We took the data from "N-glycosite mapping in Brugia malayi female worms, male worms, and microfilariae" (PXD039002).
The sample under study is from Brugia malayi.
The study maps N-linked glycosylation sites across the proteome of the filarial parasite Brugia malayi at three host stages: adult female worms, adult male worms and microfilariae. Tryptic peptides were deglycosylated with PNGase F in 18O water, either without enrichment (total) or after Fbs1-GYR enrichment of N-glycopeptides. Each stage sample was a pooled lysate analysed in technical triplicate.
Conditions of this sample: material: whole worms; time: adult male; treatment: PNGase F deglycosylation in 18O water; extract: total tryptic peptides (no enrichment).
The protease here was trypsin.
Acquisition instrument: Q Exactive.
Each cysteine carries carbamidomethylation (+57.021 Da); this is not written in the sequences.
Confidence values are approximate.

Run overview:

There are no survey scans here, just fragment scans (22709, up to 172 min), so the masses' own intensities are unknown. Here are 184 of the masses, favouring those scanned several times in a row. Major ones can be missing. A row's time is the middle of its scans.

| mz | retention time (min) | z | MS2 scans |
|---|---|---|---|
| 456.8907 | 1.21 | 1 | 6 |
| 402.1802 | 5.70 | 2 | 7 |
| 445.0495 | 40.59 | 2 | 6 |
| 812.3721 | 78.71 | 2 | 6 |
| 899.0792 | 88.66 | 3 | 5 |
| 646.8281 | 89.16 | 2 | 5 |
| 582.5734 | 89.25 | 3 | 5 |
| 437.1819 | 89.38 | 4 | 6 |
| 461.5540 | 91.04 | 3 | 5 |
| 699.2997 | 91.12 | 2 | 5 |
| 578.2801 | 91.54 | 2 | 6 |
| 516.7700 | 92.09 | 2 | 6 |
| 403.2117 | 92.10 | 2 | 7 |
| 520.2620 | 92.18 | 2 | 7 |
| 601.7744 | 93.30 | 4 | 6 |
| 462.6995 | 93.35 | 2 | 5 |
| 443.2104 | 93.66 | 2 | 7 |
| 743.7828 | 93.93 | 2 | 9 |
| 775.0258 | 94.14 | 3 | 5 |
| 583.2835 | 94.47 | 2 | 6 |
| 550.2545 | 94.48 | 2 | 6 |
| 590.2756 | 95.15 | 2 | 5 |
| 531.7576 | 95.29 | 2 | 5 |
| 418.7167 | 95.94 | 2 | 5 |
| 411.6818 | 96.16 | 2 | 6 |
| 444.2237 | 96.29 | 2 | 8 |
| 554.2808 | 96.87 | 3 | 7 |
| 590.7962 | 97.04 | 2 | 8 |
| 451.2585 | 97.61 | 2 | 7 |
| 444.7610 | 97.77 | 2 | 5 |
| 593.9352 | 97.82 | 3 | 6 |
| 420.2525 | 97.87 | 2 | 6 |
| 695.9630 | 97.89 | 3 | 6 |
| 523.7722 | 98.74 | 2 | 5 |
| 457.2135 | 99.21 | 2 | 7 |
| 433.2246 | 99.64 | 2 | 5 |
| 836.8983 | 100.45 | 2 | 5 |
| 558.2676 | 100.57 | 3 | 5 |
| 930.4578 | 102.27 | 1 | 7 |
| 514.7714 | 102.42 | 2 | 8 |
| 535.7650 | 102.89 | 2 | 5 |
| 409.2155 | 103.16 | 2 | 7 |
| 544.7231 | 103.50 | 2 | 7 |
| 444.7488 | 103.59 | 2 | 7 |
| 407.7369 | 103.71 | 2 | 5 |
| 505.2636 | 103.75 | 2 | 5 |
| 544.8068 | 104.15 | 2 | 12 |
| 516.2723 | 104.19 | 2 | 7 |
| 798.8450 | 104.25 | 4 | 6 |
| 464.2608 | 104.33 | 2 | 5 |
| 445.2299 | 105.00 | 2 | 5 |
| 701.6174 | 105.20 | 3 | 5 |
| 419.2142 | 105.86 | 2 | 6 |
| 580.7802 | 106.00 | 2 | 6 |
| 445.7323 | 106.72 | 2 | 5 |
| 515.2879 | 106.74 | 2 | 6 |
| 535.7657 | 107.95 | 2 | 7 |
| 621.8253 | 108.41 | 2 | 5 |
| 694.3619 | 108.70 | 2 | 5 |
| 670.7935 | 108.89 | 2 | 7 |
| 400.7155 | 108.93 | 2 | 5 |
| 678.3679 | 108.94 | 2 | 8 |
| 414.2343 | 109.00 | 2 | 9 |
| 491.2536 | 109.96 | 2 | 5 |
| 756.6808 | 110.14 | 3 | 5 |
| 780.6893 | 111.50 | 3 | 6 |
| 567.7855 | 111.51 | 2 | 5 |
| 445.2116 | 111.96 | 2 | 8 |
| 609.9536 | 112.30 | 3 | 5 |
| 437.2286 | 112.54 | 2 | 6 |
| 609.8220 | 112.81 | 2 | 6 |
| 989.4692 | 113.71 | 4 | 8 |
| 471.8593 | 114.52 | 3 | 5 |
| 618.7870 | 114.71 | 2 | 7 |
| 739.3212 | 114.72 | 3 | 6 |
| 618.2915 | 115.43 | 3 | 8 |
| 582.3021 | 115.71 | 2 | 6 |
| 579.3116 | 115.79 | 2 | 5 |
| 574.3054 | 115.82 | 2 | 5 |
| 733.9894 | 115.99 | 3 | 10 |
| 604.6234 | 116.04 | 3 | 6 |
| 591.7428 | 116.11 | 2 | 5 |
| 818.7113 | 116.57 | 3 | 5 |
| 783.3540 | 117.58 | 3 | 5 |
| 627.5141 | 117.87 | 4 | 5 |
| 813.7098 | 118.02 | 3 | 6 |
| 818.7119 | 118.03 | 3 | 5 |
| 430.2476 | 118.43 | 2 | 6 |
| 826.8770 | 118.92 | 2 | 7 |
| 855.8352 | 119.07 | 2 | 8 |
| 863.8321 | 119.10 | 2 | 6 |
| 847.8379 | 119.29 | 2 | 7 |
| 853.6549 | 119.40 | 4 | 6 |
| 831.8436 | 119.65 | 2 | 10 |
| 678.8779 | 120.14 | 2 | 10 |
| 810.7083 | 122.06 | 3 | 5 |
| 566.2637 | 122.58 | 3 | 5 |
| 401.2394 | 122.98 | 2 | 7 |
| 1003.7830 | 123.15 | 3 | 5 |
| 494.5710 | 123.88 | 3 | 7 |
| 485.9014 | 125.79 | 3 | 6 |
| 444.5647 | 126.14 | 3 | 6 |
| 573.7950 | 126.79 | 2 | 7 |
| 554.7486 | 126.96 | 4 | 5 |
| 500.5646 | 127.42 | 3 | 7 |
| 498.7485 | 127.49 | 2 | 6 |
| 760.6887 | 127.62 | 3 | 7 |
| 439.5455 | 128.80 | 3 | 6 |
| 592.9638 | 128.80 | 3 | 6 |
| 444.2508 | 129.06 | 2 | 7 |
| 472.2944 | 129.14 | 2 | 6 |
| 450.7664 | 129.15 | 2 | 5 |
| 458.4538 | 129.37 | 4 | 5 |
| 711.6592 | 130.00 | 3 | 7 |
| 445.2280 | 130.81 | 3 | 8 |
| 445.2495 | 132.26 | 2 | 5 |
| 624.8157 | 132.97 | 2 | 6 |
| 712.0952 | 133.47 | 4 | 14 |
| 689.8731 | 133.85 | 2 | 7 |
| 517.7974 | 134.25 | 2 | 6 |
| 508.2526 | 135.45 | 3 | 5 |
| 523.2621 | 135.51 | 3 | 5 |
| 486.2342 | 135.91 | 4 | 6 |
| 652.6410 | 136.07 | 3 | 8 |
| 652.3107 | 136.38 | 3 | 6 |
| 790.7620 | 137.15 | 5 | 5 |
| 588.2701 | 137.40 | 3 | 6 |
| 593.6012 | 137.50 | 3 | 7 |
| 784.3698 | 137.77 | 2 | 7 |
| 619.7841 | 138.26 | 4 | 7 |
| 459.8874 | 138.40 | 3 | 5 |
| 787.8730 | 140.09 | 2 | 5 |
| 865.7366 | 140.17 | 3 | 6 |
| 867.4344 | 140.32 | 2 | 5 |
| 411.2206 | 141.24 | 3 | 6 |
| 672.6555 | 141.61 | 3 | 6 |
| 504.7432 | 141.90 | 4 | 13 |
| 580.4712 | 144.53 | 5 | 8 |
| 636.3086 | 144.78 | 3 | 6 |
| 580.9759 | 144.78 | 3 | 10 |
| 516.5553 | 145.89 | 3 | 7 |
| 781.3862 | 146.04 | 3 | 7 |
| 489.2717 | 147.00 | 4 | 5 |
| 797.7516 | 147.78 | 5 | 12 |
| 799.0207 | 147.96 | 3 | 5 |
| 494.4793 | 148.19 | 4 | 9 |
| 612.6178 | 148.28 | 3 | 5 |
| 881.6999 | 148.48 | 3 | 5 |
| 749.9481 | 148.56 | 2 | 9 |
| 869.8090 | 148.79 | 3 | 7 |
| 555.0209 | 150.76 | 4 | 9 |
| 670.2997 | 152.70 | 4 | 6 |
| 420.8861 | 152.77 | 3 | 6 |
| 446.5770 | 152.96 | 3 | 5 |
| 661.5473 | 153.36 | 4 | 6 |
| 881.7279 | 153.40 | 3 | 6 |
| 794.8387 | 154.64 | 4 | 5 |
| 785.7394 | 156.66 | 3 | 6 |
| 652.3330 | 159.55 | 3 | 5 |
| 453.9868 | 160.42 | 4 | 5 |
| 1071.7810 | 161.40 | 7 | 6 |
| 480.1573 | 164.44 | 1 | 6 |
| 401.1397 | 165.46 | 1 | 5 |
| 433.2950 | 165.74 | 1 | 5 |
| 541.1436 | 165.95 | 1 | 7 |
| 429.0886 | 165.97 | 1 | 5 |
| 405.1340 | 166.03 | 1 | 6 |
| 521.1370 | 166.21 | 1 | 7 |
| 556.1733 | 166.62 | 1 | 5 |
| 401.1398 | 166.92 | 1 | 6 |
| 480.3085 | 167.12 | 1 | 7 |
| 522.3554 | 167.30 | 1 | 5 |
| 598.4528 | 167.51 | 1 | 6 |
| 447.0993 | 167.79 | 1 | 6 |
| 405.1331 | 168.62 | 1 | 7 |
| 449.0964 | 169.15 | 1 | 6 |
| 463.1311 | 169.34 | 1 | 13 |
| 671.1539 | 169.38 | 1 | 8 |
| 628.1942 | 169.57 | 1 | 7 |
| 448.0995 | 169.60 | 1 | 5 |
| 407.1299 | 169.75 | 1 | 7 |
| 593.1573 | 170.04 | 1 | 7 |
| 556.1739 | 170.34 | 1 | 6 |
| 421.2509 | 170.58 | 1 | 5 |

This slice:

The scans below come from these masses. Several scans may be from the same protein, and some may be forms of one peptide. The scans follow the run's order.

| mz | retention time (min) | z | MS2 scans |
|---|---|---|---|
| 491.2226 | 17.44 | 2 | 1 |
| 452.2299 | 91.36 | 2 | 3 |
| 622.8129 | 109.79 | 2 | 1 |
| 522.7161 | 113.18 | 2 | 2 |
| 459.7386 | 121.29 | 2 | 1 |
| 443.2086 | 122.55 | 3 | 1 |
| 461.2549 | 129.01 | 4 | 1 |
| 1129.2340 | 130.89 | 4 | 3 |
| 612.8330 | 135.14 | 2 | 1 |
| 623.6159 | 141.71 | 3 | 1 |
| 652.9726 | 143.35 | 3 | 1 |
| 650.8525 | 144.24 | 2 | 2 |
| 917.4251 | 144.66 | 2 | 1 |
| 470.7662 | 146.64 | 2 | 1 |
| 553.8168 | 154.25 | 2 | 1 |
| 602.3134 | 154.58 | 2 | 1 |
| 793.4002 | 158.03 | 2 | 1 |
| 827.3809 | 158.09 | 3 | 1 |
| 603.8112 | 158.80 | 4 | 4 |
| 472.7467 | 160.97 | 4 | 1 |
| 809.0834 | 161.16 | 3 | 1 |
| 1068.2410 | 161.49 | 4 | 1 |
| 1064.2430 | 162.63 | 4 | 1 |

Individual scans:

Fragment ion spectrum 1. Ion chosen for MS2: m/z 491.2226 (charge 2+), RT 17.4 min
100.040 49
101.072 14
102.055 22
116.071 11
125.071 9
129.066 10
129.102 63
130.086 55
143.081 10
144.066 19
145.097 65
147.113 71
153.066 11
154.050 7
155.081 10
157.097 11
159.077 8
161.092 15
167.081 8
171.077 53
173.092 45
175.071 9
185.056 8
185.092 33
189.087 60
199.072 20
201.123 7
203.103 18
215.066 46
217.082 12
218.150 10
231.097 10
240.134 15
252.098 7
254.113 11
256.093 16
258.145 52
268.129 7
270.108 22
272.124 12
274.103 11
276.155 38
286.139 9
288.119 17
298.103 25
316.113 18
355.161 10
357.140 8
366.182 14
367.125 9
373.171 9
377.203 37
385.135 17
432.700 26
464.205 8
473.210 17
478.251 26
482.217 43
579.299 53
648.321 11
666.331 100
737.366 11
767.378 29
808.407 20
Proposed peptide: [+42.0106]-GDTSTTTEK (99%)
Source protein: Large ribosomal subunit protein uL30 (bma-rpl-7, A0A0I9N3I6)
Fragment annotation: 100.040 = b1 | 102.055 = imm E | 129.102 = y1-H2O | 130.086 = y1-NH3 | 147.113 = y1 | 161.092 = int TS-CO | 171.077 = int TS-H2O | 185.092 = int TT-H2O | 189.087 = int TS | 199.072 = int DT-H2O | 203.103 = int TT | 215.066 = b2 | 217.082 = int DT | 231.097 = int TE | 258.145 = y2-H2O | 276.155 = y2 | 288.119 = a3 | 298.103 = b3-H2O | 316.113 = b3 | 377.203 = y3 | 385.135 = b4-H2O | 432.700 = y8-H2O²⁺ | 478.251 = y4 | 482.217 = precursor-H2O²⁺ | 579.299 = y5 | 648.321 = y6-H2O | 666.331 = y6 | 767.378 = y7

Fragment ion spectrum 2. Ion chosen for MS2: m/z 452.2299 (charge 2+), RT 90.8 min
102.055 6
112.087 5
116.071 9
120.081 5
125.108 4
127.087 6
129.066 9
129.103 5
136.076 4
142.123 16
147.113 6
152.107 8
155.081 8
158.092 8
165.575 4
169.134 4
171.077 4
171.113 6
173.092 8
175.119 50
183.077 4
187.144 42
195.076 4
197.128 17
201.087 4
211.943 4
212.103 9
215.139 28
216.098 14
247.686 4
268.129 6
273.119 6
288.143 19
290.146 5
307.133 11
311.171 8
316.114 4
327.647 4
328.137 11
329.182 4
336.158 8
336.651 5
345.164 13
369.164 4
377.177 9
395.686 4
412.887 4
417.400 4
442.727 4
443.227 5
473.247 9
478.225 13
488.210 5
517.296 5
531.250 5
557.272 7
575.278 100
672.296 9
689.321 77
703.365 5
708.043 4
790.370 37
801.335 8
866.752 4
Proposed peptide: ITNPTSDR (99%)
Source protein: Major sperm protein (Bm7458, A0A1I9GD48)
Fragment annotation: 112.087 = imm R-NH3 | 158.092 = y1-NH3 | 175.119 = y1 | 187.144 = a2 | 197.128 = b2-H2O | 212.103 = int NP | 215.139 = b2 | 216.098 = int TN | 273.119 = y2-NH3 | 288.143 = y5²⁺ | 290.146 = y2 | 311.171 = b3-H2O | 329.182 = b3 | 336.158 = y6-H2O²⁺ | 336.651 = y6-NH3²⁺ | 345.164 = y6²⁺ | 377.177 = y3 | 395.686 = y7²⁺ | 443.227 = precursor-H2O²⁺ | 478.225 = y4 | 557.272 = y5-H2O | 575.278 = y5 | 672.296 = y6-NH3 | 689.321 = y6 | 790.370 = y7

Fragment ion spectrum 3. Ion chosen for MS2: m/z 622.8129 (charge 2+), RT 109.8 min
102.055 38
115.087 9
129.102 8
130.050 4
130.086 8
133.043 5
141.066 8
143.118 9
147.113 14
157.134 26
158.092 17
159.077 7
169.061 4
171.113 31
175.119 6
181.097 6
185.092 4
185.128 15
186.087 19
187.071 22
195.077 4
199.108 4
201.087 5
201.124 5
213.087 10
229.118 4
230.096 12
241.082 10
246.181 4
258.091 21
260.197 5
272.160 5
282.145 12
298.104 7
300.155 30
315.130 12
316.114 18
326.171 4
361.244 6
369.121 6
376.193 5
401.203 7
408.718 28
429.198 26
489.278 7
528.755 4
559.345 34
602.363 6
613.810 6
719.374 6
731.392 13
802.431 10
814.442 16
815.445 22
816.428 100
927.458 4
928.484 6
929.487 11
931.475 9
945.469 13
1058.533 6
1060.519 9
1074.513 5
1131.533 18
Proposed peptide: LGEEPCPTTLK (99%)
Source protein: Major sperm protein (Bm7458, A0A1I9GD48)
Fragment annotation: 102.055 = imm E | 129.102 = y1-H2O | 130.086 = y1-NH3 | 133.043 = imm C(cam) | 143.118 = a2 | 147.113 = y1 | 159.077 = int GE-CO | 169.061 = int GE-H2O | 171.113 = b2 | 181.097 = int PT-H2O | 187.071 = int GE | 199.108 = int PT | 230.096 = int PC-CO | 258.091 = int PC | 260.197 = y2 | 272.160 = a3 | 282.145 = b3-H2O | 298.104 = int GEE-H2O | 300.155 = b3 | 316.114 = int GEE | 361.244 = y3 | 401.203 = a4 | 408.718 = y7²⁺ | 429.198 = b4 | 528.755 = y9-H2O²⁺ | 559.345 = y5 | 613.810 = precursor-H2O²⁺ | 719.374 = y6 | 816.428 = y7 | 927.458 = y8-H2O | 945.469 = y8 | 1074.513 = y9 | 1131.533 = y10

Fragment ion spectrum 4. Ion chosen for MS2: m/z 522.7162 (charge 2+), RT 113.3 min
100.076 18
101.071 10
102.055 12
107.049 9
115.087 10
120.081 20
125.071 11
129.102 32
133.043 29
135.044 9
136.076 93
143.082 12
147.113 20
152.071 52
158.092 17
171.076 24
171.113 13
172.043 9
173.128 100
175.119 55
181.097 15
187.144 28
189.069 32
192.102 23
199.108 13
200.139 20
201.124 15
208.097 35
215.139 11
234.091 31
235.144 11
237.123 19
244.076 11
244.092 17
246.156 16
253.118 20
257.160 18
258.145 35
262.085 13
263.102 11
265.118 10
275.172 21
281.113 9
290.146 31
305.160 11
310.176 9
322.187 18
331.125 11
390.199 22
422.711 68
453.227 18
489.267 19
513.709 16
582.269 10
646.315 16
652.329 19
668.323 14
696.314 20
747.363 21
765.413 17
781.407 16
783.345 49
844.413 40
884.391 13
Proposed peptide: CTSNEMFR (99%)
Source protein: Major sperm protein (Bm7458, A0A1I9GD48)
Fragment annotation: 102.055 = imm E | 120.081 = imm F | 133.043 = a1 | 158.092 = y1-NH3 | 175.119 = y1 | 234.091 = a2 | 244.076 = b2-H2O | 262.085 = b2 | 305.160 = y2-NH3 | 322.187 = y2 | 331.125 = int SNE | 453.227 = y3 | 513.709 = precursor-H2O²⁺ | 582.269 = y4 | 696.314 = y5 | 783.345 = y6 | 884.391 = y7

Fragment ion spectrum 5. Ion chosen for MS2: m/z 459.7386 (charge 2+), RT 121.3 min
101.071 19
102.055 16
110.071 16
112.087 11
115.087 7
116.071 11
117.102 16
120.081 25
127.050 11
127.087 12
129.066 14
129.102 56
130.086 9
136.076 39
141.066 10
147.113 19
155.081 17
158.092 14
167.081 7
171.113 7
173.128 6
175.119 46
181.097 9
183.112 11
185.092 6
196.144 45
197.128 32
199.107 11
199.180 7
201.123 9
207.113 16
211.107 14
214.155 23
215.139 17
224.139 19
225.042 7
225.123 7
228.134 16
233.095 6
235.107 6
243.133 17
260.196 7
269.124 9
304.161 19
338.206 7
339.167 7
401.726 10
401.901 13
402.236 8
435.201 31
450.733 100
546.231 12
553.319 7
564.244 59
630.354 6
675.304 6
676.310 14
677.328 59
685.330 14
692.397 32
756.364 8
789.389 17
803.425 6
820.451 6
Proposed peptide: QLIEMER (99%)
Source protein: arginine kinase (Bm4166, A0A0H5S497)
Fragment annotation: 101.071 = a1 | 102.055 = imm E | 112.087 = imm R-NH3 | 158.092 = y1-NH3 | 175.119 = y1 | 214.155 = a2 | 224.139 = b2-H2O | 225.123 = b2-NH3 | 304.161 = y2 | 338.206 = b3-NH3 | 339.167 = y5²⁺ | 435.201 = y3 | 450.733 = precursor-H2O²⁺ | 546.231 = y4-H2O | 564.244 = y4 | 677.328 = y5

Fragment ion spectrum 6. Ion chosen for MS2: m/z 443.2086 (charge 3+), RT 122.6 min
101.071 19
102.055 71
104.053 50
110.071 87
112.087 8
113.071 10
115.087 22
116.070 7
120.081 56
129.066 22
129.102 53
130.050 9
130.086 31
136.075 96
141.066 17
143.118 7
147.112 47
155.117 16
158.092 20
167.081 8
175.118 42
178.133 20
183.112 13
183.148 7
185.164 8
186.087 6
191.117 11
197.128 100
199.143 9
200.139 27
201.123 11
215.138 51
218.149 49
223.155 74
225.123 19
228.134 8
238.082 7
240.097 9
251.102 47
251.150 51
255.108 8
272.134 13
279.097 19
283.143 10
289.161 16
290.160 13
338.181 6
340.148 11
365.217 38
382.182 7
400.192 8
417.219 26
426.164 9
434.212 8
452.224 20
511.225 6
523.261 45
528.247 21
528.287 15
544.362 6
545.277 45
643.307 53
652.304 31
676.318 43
Proposed peptide: HISNAEMQQNR (99%)
Source protein: Uncharacterized protein (Bm10070, A0A4E9FMT7)
Fragment annotation: 101.071 = imm Q | 102.055 = imm E | 104.053 = imm M | 110.071 = imm H | 112.087 = imm R-NH3 | 158.092 = y1-NH3 | 175.118 = y1 | 223.155 = a2 | 251.150 = b2 | 272.134 = y2-NH3 | 289.161 = y2 | 338.181 = b3 | 400.192 = y3-NH3 | 417.219 = y3 | 434.212 = b4-H2O | 452.224 = b4 | 511.225 = b9-H2O²⁺ | 523.261 = b5 | 528.247 = y4-NH3 | 545.277 = y4 | 652.304 = b6 | 676.318 = y5

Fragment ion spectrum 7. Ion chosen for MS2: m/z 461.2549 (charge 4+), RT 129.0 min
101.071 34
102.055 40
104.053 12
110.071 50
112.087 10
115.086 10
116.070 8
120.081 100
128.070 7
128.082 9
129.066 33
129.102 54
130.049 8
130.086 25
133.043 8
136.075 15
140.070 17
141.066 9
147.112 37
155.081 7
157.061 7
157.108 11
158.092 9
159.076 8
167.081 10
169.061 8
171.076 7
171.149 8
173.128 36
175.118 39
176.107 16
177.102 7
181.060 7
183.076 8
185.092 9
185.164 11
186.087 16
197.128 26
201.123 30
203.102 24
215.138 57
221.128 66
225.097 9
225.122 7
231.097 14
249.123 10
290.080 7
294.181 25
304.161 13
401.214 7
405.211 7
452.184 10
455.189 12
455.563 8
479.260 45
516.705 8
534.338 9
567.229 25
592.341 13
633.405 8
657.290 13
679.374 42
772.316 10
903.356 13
Proposed peptide: unidentified

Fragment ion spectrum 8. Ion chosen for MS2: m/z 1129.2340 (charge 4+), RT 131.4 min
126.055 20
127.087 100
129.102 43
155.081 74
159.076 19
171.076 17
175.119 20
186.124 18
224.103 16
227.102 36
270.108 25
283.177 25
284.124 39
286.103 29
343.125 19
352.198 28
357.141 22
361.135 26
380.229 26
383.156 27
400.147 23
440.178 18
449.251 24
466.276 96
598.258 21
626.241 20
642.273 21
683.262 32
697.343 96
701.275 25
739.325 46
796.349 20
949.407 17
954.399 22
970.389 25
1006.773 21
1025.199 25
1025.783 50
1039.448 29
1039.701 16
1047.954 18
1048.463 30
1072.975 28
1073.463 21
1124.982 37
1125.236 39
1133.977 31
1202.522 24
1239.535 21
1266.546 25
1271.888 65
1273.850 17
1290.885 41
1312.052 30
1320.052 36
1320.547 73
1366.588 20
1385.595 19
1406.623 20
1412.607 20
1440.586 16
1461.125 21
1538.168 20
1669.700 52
Proposed peptide: no reliable match

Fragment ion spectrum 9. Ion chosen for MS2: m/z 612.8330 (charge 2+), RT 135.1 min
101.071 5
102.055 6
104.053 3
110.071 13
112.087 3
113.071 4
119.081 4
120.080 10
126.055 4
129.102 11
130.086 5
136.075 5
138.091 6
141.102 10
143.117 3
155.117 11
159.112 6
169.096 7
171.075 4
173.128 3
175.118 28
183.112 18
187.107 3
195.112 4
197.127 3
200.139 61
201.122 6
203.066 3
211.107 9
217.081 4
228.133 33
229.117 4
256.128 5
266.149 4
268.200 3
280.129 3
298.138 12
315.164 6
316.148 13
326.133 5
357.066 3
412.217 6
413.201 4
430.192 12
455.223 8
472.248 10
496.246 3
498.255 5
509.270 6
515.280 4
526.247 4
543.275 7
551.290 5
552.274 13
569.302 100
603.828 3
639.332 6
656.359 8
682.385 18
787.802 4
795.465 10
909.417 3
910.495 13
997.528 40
Proposed peptide: NLSDLLPPAER (99%)
Source protein: Vinculin (Bma-deb-1, A0A0K0JS71)
Fragment annotation: 102.055 = imm E | 112.087 = imm R-NH3 | 141.102 = int PA-CO | 169.096 = int PA | 173.128 = int LS-CO | 175.118 = y1 | 183.112 = int LS-H2O | 195.112 = int PP | 200.139 = a2 | 201.122 = int LS | 203.066 = int SD | 211.107 = b2-NH3 | 228.133 = b2 | 229.117 = int DL | 266.149 = int PPA | 298.138 = b3-NH3 | 315.164 = b3 | 316.148 = int LSD | 430.192 = b4 | 455.223 = y4-NH3 | 472.248 = y4 | 515.280 = a5 | 526.247 = b5-NH3 | 543.275 = b5 | 551.290 = y5-H2O | 552.274 = y5-NH3 | 569.302 = y5 | 603.828 = precursor-H2O²⁺ | 639.332 = b6-NH3 | 656.359 = b6 | 682.385 = y6 | 795.465 = y7 | 910.495 = y8 | 997.528 = y9

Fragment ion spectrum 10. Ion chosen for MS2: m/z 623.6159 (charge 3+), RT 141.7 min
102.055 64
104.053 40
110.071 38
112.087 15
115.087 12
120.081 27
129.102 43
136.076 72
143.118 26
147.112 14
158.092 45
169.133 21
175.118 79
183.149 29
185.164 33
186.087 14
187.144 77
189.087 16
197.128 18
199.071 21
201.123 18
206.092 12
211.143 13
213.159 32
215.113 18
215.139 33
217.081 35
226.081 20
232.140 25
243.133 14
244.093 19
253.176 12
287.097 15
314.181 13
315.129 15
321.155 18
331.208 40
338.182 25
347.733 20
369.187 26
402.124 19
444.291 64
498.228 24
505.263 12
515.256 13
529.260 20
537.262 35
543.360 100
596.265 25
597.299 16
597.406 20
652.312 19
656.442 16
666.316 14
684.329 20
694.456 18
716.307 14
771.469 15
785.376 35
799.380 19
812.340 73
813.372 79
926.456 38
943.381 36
Proposed peptide: RPDEVSEIMSEEEYR (99%)
Source protein: CAAX prenyl protease (Bma-fce-1, A0A4E9FFB0)
Fragment annotation: 102.055 = imm E | 104.053 = imm M | 112.087 = imm R-NH3 | 136.076 = imm Y | 158.092 = y1-NH3 | 175.118 = y1 | 321.155 = y2-NH3 | 338.182 = y2 | 369.187 = b3 | 498.228 = b4 | 596.265 = y4 | 597.299 = b5 | 666.316 = b6-H2O | 684.329 = b6 | 785.376 = a7 | 812.340 = y6 | 813.372 = b7 | 926.456 = b8 | 943.381 = y7

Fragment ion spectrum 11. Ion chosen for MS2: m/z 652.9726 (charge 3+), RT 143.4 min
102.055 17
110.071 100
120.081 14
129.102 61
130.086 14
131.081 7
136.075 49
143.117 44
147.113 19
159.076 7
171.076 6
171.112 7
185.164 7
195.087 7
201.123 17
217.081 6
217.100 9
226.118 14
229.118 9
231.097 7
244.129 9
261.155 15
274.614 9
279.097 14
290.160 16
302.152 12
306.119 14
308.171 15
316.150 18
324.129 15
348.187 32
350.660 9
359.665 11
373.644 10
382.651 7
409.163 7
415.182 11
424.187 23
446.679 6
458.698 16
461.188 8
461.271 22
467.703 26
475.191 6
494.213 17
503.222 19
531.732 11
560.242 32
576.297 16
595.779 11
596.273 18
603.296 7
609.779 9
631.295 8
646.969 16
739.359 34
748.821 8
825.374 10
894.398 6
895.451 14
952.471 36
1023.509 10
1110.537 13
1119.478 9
Proposed peptide: GIHGEHSESAGGVYDISNK (99%)
Source protein: arginine kinase (Bm4166, A0A0H5S497)
Fragment annotation: 102.055 = imm E | 110.071 = imm H | 129.102 = y1-H2O | 130.086 = y1-NH3 | 131.081 = y2²⁺ | 136.075 = imm Y | 143.117 = a2 | 147.113 = y1 | 159.076 = int SA | 171.112 = b2 | 195.087 = int HG | 201.123 = int IS | 217.081 = int SE | 229.118 = int DI | 244.129 = y2-NH3 | 261.155 = y2 | 279.097 = int YD | 290.160 = b3-H2O | 306.119 = int HGE-H2O | 308.171 = b3 | 316.150 = b6²⁺ | 324.129 = int HGE | 348.187 = y3 | 350.660 = b7-H2O²⁺ | 359.665 = b7²⁺ | 415.182 = b8-H2O²⁺ | 424.187 = b8²⁺ | 458.698 = b9-H2O²⁺ | 461.188 = int HGEH | 461.271 = y4 | 467.703 = b9²⁺ | 494.213 = b10-H2O²⁺ | 503.222 = b10²⁺ | 531.732 = b11²⁺ | 560.242 = b12²⁺ | 576.297 = y5 | 596.273 = y17³⁺ | 603.296 = a6 | 609.779 = b13²⁺ | 631.295 = b6 | 646.969 = precursor-H2O³⁺ | 739.359 = y6 | 748.821 = b15²⁺ | 825.374 = y16²⁺ | 895.451 = y8 | 952.471 = y9 | 1023.509 = y10 | 1110.537 = y11 | 1119.478 = b12

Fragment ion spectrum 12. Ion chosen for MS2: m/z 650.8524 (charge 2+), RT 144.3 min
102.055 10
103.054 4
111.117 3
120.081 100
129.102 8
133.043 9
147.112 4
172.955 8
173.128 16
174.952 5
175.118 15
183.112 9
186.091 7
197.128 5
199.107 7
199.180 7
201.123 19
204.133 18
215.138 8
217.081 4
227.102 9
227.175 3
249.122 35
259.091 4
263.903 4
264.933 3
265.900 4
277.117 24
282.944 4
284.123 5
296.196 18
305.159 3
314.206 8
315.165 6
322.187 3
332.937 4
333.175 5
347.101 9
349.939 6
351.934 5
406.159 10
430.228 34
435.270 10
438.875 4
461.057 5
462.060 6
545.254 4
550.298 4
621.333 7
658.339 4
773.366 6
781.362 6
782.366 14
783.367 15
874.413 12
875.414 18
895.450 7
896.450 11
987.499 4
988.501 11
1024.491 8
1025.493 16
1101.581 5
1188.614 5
Proposed peptide: ISLLTDLDPEGK (99%)
Source protein: arginine kinase (Bm4166, A0A0H5S497)
Fragment annotation: 102.055 = imm E | 129.102 = y1-H2O | 147.112 = y1 | 173.128 = a2 | 183.112 = b2-H2O | 201.123 = b2 | 204.133 = y2 | 284.123 = int PEG | 296.196 = b3-H2O | 314.206 = b3 | 315.165 = y3-H2O | 333.175 = y3 | 430.228 = y4 | 545.254 = y5 | 658.339 = y6 | 773.366 = y7 | 874.413 = y8 | 987.499 = y9

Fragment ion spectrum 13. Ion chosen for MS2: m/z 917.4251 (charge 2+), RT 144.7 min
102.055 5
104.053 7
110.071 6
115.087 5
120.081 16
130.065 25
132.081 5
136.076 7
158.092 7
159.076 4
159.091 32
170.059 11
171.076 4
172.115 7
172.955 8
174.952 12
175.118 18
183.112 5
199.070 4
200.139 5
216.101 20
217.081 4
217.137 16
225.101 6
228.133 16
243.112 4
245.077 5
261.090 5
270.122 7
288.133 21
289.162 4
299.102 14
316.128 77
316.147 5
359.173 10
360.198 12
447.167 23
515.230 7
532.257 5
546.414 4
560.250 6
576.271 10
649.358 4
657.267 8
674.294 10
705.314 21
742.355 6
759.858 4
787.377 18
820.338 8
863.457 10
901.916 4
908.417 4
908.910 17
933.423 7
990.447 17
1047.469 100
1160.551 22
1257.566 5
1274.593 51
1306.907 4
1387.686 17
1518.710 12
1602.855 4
Proposed peptide: WEMINIGGLDESEANR (99%)
Source protein: Uncharacterized protein (Bm10070, A0A4E9FMT7)
Fragment annotation: 102.055 = imm E | 104.053 = imm M | 158.092 = y1-NH3 | 159.091 = imm W | 175.118 = y1 | 199.070 = int ES-H2O | 200.139 = int IN-CO | 217.081 = int ES | 228.133 = int IN | 245.077 = int DE | 261.090 = int EM | 288.133 = a2 | 289.162 = y2 | 316.128 = b2 | 359.173 = int MIN | 360.198 = y3 | 447.167 = b3 | 515.230 = y10-H2O²⁺ | 532.257 = a4 | 560.250 = b4 | 576.271 = y5 | 657.267 = b5-NH3 | 674.294 = b5 | 705.314 = y6 | 759.858 = y14²⁺ | 787.377 = b6 | 820.338 = y7 | 908.417 = precursor-H2O²⁺ | 908.910 = precursor-NH3²⁺ | 933.423 = y8 | 990.447 = y9 | 1047.469 = y10 | 1160.551 = y11 | 1257.566 = y12-NH3 | 1274.593 = y12 | 1387.686 = y13 | 1518.710 = y14

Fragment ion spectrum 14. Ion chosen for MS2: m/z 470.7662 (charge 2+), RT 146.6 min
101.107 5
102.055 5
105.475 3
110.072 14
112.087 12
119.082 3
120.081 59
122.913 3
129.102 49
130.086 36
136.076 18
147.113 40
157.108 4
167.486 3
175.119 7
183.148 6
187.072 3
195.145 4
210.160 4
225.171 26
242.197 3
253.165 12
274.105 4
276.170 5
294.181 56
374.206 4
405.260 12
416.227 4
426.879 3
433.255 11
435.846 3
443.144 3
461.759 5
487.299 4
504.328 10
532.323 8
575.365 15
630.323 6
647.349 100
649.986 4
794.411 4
Proposed peptide: RLYVDFK (90%)
Source protein: Major sperm protein (Bm7458, A0A1I9GD48)
Fragment annotation: 101.107 = imm K | 112.087 = imm R-NH3 | 120.081 = imm F | 129.102 = y1-H2O | 130.086 = y1-NH3 | 136.076 = imm Y | 147.113 = y1 | 242.197 = a2 | 253.165 = b2-NH3 | 276.170 = y2-H2O | 294.181 = y2 | 405.260 = a3 | 416.227 = b3-NH3 | 433.255 = b3 | 461.759 = precursor-H2O²⁺ | 504.328 = a4 | 532.323 = b4 | 630.323 = b5-NH3 | 647.349 = b5 | 794.411 = b6

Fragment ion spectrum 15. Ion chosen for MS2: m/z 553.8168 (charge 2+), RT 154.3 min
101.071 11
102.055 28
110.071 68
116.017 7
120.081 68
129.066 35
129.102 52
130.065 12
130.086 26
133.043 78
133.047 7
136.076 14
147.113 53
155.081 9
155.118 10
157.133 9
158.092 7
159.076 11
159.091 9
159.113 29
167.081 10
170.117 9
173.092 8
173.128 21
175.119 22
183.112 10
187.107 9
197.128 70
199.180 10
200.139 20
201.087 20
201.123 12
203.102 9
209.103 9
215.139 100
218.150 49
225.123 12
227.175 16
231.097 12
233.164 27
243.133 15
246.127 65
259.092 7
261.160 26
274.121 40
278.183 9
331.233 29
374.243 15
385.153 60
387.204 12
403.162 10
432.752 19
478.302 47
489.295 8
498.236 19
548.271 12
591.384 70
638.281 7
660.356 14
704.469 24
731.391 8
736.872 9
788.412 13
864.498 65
Proposed peptide: EICIIFLAK (99%)
Source protein: BMA-HEH-1 (Bm1_35600, A0A8L7SKE0)
Fragment annotation: 102.055 = a1 | 120.081 = imm F | 129.102 = y1-H2O | 130.086 = y1-NH3 | 133.043 = imm C(cam) | 147.113 = y1 | 199.180 = int II-CO | 200.139 = y2-H2O | 201.123 = y2-NH3 | 215.139 = a2 | 218.150 = y2 | 225.123 = b2-H2O | 227.175 = int II | 233.164 = int IF-CO | 243.133 = b2 | 246.127 = int IC-CO | 261.160 = int IF | 274.121 = int IC | 331.233 = y3 | 374.243 = int IIF | 385.153 = b3-H2O | 387.204 = int ICI | 403.162 = b3 | 432.752 = y7²⁺ | 478.302 = y4 | 489.295 = y8²⁺ | 498.236 = b4-H2O | 591.384 = y5 | 704.469 = y6 | 864.498 = y7

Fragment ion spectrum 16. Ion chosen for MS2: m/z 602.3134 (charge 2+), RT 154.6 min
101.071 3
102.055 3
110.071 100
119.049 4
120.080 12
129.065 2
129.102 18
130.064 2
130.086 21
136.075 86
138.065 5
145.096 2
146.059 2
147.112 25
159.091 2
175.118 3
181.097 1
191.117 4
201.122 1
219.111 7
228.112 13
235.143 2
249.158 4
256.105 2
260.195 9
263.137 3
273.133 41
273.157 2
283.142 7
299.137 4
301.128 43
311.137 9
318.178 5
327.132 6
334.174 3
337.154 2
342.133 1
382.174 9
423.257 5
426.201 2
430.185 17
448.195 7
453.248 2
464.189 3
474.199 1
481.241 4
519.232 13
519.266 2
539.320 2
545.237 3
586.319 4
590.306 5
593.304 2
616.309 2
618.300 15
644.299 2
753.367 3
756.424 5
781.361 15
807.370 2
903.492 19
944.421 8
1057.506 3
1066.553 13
Proposed peptide: HYFAVYYIK (99%)
Source protein: Major sperm protein (Bm7458, A0A1I9GD48)
Fragment annotation: 110.071 = imm H | 120.080 = imm F | 129.102 = y1-H2O | 130.086 = y1-NH3 | 136.075 = imm Y | 147.112 = y1 | 191.117 = int FA-CO | 219.111 = int FA | 235.143 = int VY-CO | 260.195 = y2 | 263.137 = int VY | 273.133 = a2 | 283.142 = int YF-CO | 299.137 = int YY-CO | 301.128 = b2 | 311.137 = int YF | 318.178 = int FAV | 327.132 = int YY | 334.174 = int AVY | 382.174 = int YFA | 423.257 = y3 | 426.201 = int VYY | 430.185 = b3-H2O | 448.195 = b3 | 481.241 = int YFAV | 519.232 = b4 | 586.319 = y4 | 590.306 = a5 | 593.304 = precursor-H2O²⁺ | 618.300 = b5 | 753.367 = a6 | 756.424 = y6 | 781.361 = b6 | 903.492 = y7 | 944.421 = b7 | 1057.506 = b8 | 1066.553 = y8

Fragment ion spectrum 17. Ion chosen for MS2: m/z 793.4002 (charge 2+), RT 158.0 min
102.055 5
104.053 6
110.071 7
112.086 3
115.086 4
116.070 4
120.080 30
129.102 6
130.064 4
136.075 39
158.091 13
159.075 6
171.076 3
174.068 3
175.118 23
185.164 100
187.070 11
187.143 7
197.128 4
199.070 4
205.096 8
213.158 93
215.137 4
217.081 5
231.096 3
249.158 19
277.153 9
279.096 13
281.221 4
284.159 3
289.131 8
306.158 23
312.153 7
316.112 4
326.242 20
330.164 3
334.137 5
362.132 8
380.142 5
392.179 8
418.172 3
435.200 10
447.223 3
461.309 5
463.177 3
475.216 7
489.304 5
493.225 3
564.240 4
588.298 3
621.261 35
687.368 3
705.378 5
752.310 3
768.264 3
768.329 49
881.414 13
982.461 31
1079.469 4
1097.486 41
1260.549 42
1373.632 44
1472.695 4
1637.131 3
Proposed peptide: IVLYDTLFGEEMR (99%)
Source protein: CAAX prenyl protease (Bma-fce-1, A0A4E9FFB0)
Fragment annotation: 102.055 = imm E | 104.053 = imm M | 112.086 = imm R-NH3 | 120.080 = imm F | 136.075 = imm Y | 158.091 = y1-NH3 | 159.075 = int GE-CO | 175.118 = y1 | 185.164 = a2 | 187.070 = int GE | 187.143 = int TL-CO | 197.128 = int TL-H2O | 199.070 = int DT-H2O | 205.096 = int FG | 213.158 = b2 | 215.137 = int TL | 217.081 = int DT | 249.158 = int LY-CO | 277.153 = int LY | 279.096 = int YD | 289.131 = y2-NH3 | 306.158 = y2 | 312.153 = int DTL-H2O | 316.112 = int GEE | 326.242 = b3 | 330.164 = int DTL | 334.137 = int FGE | 362.132 = int YDT-H2O | 380.142 = int YDT | 392.179 = int LYD | 418.172 = y3-NH3 | 435.200 = y3 | 447.223 = int LFGE | 461.309 = a4 | 463.177 = int FGEE | 489.304 = b4 | 493.225 = int LYDT | 564.240 = y4 | 621.261 = y5 | 687.368 = b6-H2O | 705.378 = b6 | 768.329 = y6 | 881.414 = y7 | 982.461 = y8 | 1079.469 = y9-H2O | 1097.486 = y9 | 1260.549 = y10 | 1373.632 = y11 | 1472.695 = y12

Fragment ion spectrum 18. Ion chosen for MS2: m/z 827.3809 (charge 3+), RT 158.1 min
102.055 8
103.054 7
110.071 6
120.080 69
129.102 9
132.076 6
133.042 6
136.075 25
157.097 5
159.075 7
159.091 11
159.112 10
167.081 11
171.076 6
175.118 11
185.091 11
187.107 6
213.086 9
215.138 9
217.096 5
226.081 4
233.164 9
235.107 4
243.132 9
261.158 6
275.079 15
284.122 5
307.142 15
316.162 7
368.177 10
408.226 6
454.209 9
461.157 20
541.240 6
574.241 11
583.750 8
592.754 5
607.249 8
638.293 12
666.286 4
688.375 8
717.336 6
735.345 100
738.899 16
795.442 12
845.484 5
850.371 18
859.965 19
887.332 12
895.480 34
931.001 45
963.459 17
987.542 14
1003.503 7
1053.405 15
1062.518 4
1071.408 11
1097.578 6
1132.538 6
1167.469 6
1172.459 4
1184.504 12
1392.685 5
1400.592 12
Proposed peptide: LENQGDDDPSIFSVLDPPSFCK (99%)
Source protein: Bm12956 (Bm12956, A0A0K0IWE1)
Fragment annotation: 102.055 = imm E | 120.080 = imm F | 129.102 = y1-H2O | 133.042 = imm C(cam) | 157.097 = int PS-CO | 159.112 = int SV-CO | 167.081 = int PS-H2O | 185.091 = int PS | 187.107 = int SV | 213.086 = int DP | 215.138 = a2 | 217.096 = int FS-H2O | 233.164 = int IF-CO | 235.107 = int FS | 243.132 = b2 | 261.158 = int IF | 307.142 = y2 | 368.177 = y6²⁺ | 454.209 = y3 | 541.240 = y4 | 638.293 = y5 | 717.336 = y6-H2O | 735.345 = y6 | 850.371 = y7 | 887.332 = b8 | 963.459 = y8 | 1053.405 = b10-H2O | 1062.518 = y9 | 1071.408 = b10 | 1167.469 = b11-NH3 | 1184.504 = b11 | 1392.685 = y12-NH3 | 1400.592 = b13-H2O

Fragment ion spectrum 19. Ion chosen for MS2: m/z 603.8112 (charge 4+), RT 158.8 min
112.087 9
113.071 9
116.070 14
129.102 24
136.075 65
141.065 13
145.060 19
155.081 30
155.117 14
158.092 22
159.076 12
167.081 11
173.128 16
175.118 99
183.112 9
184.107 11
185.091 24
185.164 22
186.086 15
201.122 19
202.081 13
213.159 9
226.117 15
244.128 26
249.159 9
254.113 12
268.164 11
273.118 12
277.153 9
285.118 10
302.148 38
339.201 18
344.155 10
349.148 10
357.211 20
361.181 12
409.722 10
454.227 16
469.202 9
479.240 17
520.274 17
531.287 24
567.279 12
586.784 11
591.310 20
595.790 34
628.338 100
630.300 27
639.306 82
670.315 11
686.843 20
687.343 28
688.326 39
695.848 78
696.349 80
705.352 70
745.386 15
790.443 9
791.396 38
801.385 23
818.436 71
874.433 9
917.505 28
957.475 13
Proposed peptide: none found

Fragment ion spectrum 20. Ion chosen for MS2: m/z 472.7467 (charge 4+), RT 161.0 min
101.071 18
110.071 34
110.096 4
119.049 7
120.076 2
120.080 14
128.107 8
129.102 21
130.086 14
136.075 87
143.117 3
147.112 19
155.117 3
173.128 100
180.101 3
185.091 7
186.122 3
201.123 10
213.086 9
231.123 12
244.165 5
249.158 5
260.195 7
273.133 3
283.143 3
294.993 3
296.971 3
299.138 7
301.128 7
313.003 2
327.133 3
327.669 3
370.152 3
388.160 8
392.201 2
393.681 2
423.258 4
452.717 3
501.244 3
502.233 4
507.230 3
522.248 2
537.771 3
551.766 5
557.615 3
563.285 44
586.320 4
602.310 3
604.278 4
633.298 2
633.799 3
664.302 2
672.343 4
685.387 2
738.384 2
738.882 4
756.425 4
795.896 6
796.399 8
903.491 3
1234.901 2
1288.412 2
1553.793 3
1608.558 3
Against scan 16, the neutral mass is about 684.35 Da heavier. Shared peaks include that scan's y1, y2, y3, y4, y6 and y7.
Proposed peptide: TVPDSGKHYFAVYYIK (99%)
Source protein: Major sperm protein (Bm7458, A0A1I9GD48)
Fragment annotation: 110.071 = imm H | 120.080 = imm F | 129.102 = y1-H2O | 130.086 = y1-NH3 | 136.075 = imm Y | 147.112 = y1 | 173.128 = a2 | 185.091 = int PD-CO | 186.122 = int GK | 201.123 = b2 | 213.086 = int PD | 260.195 = y2 | 273.133 = int HY-CO | 299.138 = int YY-CO | 301.128 = int HY | 327.133 = int YY | 423.258 = y3 | 563.285 = y14³⁺ | 586.320 = y4 | 602.310 = y9²⁺ | 685.387 = y5 | 738.384 = y12²⁺ | 756.425 = y6 | 795.896 = y13²⁺ | 796.399 = y13²⁺ M+1 | 903.491 = y7

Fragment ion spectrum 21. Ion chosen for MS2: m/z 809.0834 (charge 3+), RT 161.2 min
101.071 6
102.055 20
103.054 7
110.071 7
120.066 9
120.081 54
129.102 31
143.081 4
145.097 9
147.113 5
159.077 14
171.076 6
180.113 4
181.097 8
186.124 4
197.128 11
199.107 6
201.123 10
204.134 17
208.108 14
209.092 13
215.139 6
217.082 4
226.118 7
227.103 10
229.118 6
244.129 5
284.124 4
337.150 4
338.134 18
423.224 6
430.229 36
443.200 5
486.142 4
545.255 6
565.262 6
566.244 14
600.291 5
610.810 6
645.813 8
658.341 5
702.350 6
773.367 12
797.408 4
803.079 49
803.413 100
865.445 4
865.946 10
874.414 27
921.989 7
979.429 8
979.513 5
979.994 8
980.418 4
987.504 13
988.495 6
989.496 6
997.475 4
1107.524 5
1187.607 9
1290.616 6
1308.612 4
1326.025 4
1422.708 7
Against scan 12, this peptide measures about 1124.54 Da heavier. The peaks in common include that scan's y1, y2, y4, y5, y6, y7, y8 and y9.
Proposed peptide: QPEIDLGEDKISLLTDLDPEGK (99%)
Source protein: arginine kinase (Bm4166, A0A0H5S497)
Fragment annotation: 101.071 = a1 | 102.055 = imm E | 129.102 = y1-H2O | 147.113 = y1 | 186.124 = y2-H2O | 197.128 = int LT-H2O | 199.107 = int PE-CO | 201.123 = int IS | 204.134 = y2 | 208.108 = b2-H2O | 209.092 = b2-NH3 | 215.139 = int LT | 217.082 = int TD | 226.118 = b2 | 227.103 = int PE | 229.118 = int ID | 244.129 = int DK | 284.124 = int PEG | 337.150 = b3-H2O | 338.134 = b3-NH3 | 430.229 = y4 | 545.255 = y5 | 565.262 = b5-H2O | 566.244 = b5-NH3 | 610.810 = b11-H2O²⁺ | 658.341 = y6 | 773.367 = y7 | 803.079 = precursor-H2O³⁺ | 803.413 = precursor-NH3³⁺ | 865.445 = y16²⁺ | 874.414 = y8 | 921.989 = y17²⁺ | 979.429 = b9-H2O | 980.418 = b9-NH3 | 987.504 = y9 | 989.496 = b18-H2O²⁺ | 1107.524 = b10-H2O | 1187.607 = y11

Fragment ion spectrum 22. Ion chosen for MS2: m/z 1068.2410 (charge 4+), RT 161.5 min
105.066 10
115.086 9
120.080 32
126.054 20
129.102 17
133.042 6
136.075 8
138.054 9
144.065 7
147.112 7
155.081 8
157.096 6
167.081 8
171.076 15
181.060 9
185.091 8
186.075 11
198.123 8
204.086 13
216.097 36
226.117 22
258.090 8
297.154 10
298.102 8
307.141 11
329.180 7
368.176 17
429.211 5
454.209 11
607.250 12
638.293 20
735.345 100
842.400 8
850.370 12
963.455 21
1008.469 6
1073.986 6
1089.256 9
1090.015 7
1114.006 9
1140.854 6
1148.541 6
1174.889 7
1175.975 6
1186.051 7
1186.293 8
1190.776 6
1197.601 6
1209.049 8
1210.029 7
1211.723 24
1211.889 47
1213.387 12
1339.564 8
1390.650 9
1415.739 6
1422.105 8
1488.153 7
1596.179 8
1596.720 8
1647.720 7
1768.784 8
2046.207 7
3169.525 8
Compared with scan 18, this peptide measures about 1789.81 Da heavier. Recurring here: that scan's y2, y3, y5, y6, y6²⁺, y7 and y8.
Proposed peptide: SQLPQASM[+15.9949]SDDITTGNKLENQGDDDPSIFSVLDPPSFCK (90%)
Source protein: Bm12956 (Bm12956, A0A0K0IWE1)
Fragment annotation: 120.080 = imm F | 129.102 = y1-H2O | 133.042 = imm C(cam) | 147.112 = y1 | 216.097 = b2 | 297.154 = int PQA | 307.141 = y2 | 329.180 = b3 | 368.176 = y6²⁺ | 429.211 = int PPSF | 454.209 = y3 | 638.293 = y5 | 735.345 = y6 | 850.370 = y7 | 963.455 = y8 | 1073.986 = b20²⁺ | 1422.105 = b27-H2O²⁺ | 1596.179 = b30-NH3²⁺ | 1596.720 = y29-NH3²⁺

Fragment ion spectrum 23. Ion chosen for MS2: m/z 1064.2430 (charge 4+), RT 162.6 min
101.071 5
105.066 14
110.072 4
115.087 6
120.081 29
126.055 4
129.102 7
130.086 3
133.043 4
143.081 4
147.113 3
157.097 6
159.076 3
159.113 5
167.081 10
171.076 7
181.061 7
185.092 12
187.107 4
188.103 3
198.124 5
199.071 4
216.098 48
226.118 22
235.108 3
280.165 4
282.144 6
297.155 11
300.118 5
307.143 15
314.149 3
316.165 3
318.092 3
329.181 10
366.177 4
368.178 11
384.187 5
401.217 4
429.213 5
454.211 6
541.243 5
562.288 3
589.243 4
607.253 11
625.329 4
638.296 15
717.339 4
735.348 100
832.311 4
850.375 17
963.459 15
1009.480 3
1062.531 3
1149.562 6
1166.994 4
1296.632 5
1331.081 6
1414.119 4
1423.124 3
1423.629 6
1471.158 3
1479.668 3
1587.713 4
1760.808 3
Relative to scan 22, the neutral mass is about 15.99 Da lighter. Shared peaks include that scan's y1, y2, y3, y5, y6, y6²⁺, y7 and y8.
Proposed peptide: SQLPQASMSDDITTGNKLENQGDDDPSIFSVLDPPSFCK (90%)
Source protein: Bm12956 (Bm12956, A0A0K0IWE1)
Fragment annotation: 101.071 = imm Q | 120.081 = imm F | 129.102 = y1-H2O | 130.086 = y1-NH3 | 133.043 = imm C(cam) | 147.113 = y1 | 157.097 = int PS-CO | 159.076 = int AS | 159.113 = int SV-CO | 167.081 = int PS-H2O | 185.092 = int PS | 187.107 = int SV | 188.103 = a2 | 198.124 = int PQ-CO | 199.071 = b2-NH3 | 216.098 = b2 | 226.118 = int PQ | 235.108 = int FS | 282.144 = int PPS | 297.155 = int PQA | 300.118 = int DPS | 307.143 = y2 | 318.092 = int SDD | 329.181 = b3 | 368.178 = y6²⁺ | 384.187 = int PQAS | 401.217 = int TGNK | 429.213 = int PPSF | 454.211 = y3 | 541.243 = y4 | 589.243 = int PPSFC | 625.329 = b6 | 638.296 = y5 | 717.339 = y6-H2O | 735.348 = y6 | 850.375 = y7 | 963.459 = y8 | 1062.531 = y9 | 1149.562 = y10 | 1296.632 = y11 | 1331.081 = b25²⁺ | 1414.119 = b27-H2O²⁺ | 1423.124 = b27²⁺ | 1423.629 = b27²⁺ M+1 | 1471.158 = b28-NH3²⁺ | 1479.668 = b28²⁺ | 1587.713 = b30-H2O²⁺

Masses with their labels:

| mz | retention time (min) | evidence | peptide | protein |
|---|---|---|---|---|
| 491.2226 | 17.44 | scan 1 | [+42.0106]-GDTSTTTEK | bma-rpl-7 |
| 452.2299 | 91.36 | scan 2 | ITNPTSDR | Major sperm protein (A0A1I9GD48) |
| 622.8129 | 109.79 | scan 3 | LGEEPCPTTLK | Major sperm protein (A0A1I9GD48) |
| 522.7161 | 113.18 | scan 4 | CTSNEMFR | Major sperm protein (A0A1I9GD48) |
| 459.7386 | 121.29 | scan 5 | QLIEMER | arginine kinase (A0A0H5S497) |
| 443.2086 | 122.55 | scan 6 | HISNAEMQQNR | Uncharacterized protein (A0A4E9FMT7) |
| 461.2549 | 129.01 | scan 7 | unknown | - |
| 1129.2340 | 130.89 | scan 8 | unknown | - |
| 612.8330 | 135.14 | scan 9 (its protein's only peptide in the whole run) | NLSDLLPPAER | Bma-deb-1 (rests on one peptide) |
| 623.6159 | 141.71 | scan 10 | RPDEVSEIMSEEEYR | Bma-fce-1 |
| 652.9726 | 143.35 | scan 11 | GIHGEHSESAGGVYDISNK | arginine kinase (A0A0H5S497) |
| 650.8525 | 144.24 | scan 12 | ISLLTDLDPEGK | arginine kinase (A0A0H5S497) |
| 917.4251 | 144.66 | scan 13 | WEMINIGGLDESEANR | Uncharacterized protein (A0A4E9FMT7) |
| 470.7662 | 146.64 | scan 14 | RLYVDFK | Major sperm protein (A0A1I9GD48) |
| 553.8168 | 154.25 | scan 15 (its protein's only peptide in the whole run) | EICIIFLAK | BMA-HEH-1 (A0A8L7SKE0) (rests on one peptide) |
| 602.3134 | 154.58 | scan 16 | HYFAVYYIK | Major sperm protein (A0A1I9GD48) |
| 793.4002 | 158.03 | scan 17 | IVLYDTLFGEEMR | Bma-fce-1 |
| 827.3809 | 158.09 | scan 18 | LENQGDDDPSIFSVLDPPSFCK | Bm12956 (A0A0K0IWE1) |
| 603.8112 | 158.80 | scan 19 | unknown | - |
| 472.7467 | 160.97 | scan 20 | TVPDSGKHYFAVYYIK | Major sperm protein (A0A1I9GD48) |
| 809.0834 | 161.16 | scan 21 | QPEIDLGEDKISLLTDLDPEGK | arginine kinase (A0A0H5S497) |
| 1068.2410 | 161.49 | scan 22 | SQLPQASM[+15.9949]SDDITTGNKLENQGDDDPSIFSVLDPPSFCK | Bm12956 (A0A0K0IWE1) |
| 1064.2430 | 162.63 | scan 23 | SQLPQASMSDDITTGNKLENQGDDDPSIFSVLDPPSFCK | Bm12956 (A0A0K0IWE1) |

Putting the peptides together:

- Scans 2, 3, 4, 14, 16 and 20: 6 peptides of Major sperm protein (Bm7458, A0A1I9GD48). These scans cover residues 21-39, 46-53, 78-93 and 117-123 of its 207 residues.
- Scans 5, 11, 12 and 21: 4 peptides of arginine kinase (Bm4166, A0A0H5S497). These scans cover residues 107-128, 320-338 and 358-364 of its 366 residues.
- Scans 6 and 13: 2 peptides of Uncharacterized protein (Bm10070, A0A4E9FMT7). These scans cover residues 82-97 and 259-269 of its 377 residues.
- Scans 10 and 17: 2 peptides of CAAX prenyl protease (Bma-fce-1, A0A4E9FFB0). These scans cover residues 33-47 and 257-269 of its 450 residues.
- Scans 18, 22 and 23: 2 peptides of Bm12956 (Bm12956, A0A0K0IWE1). These scans cover residues 107-145 of its 147 residues.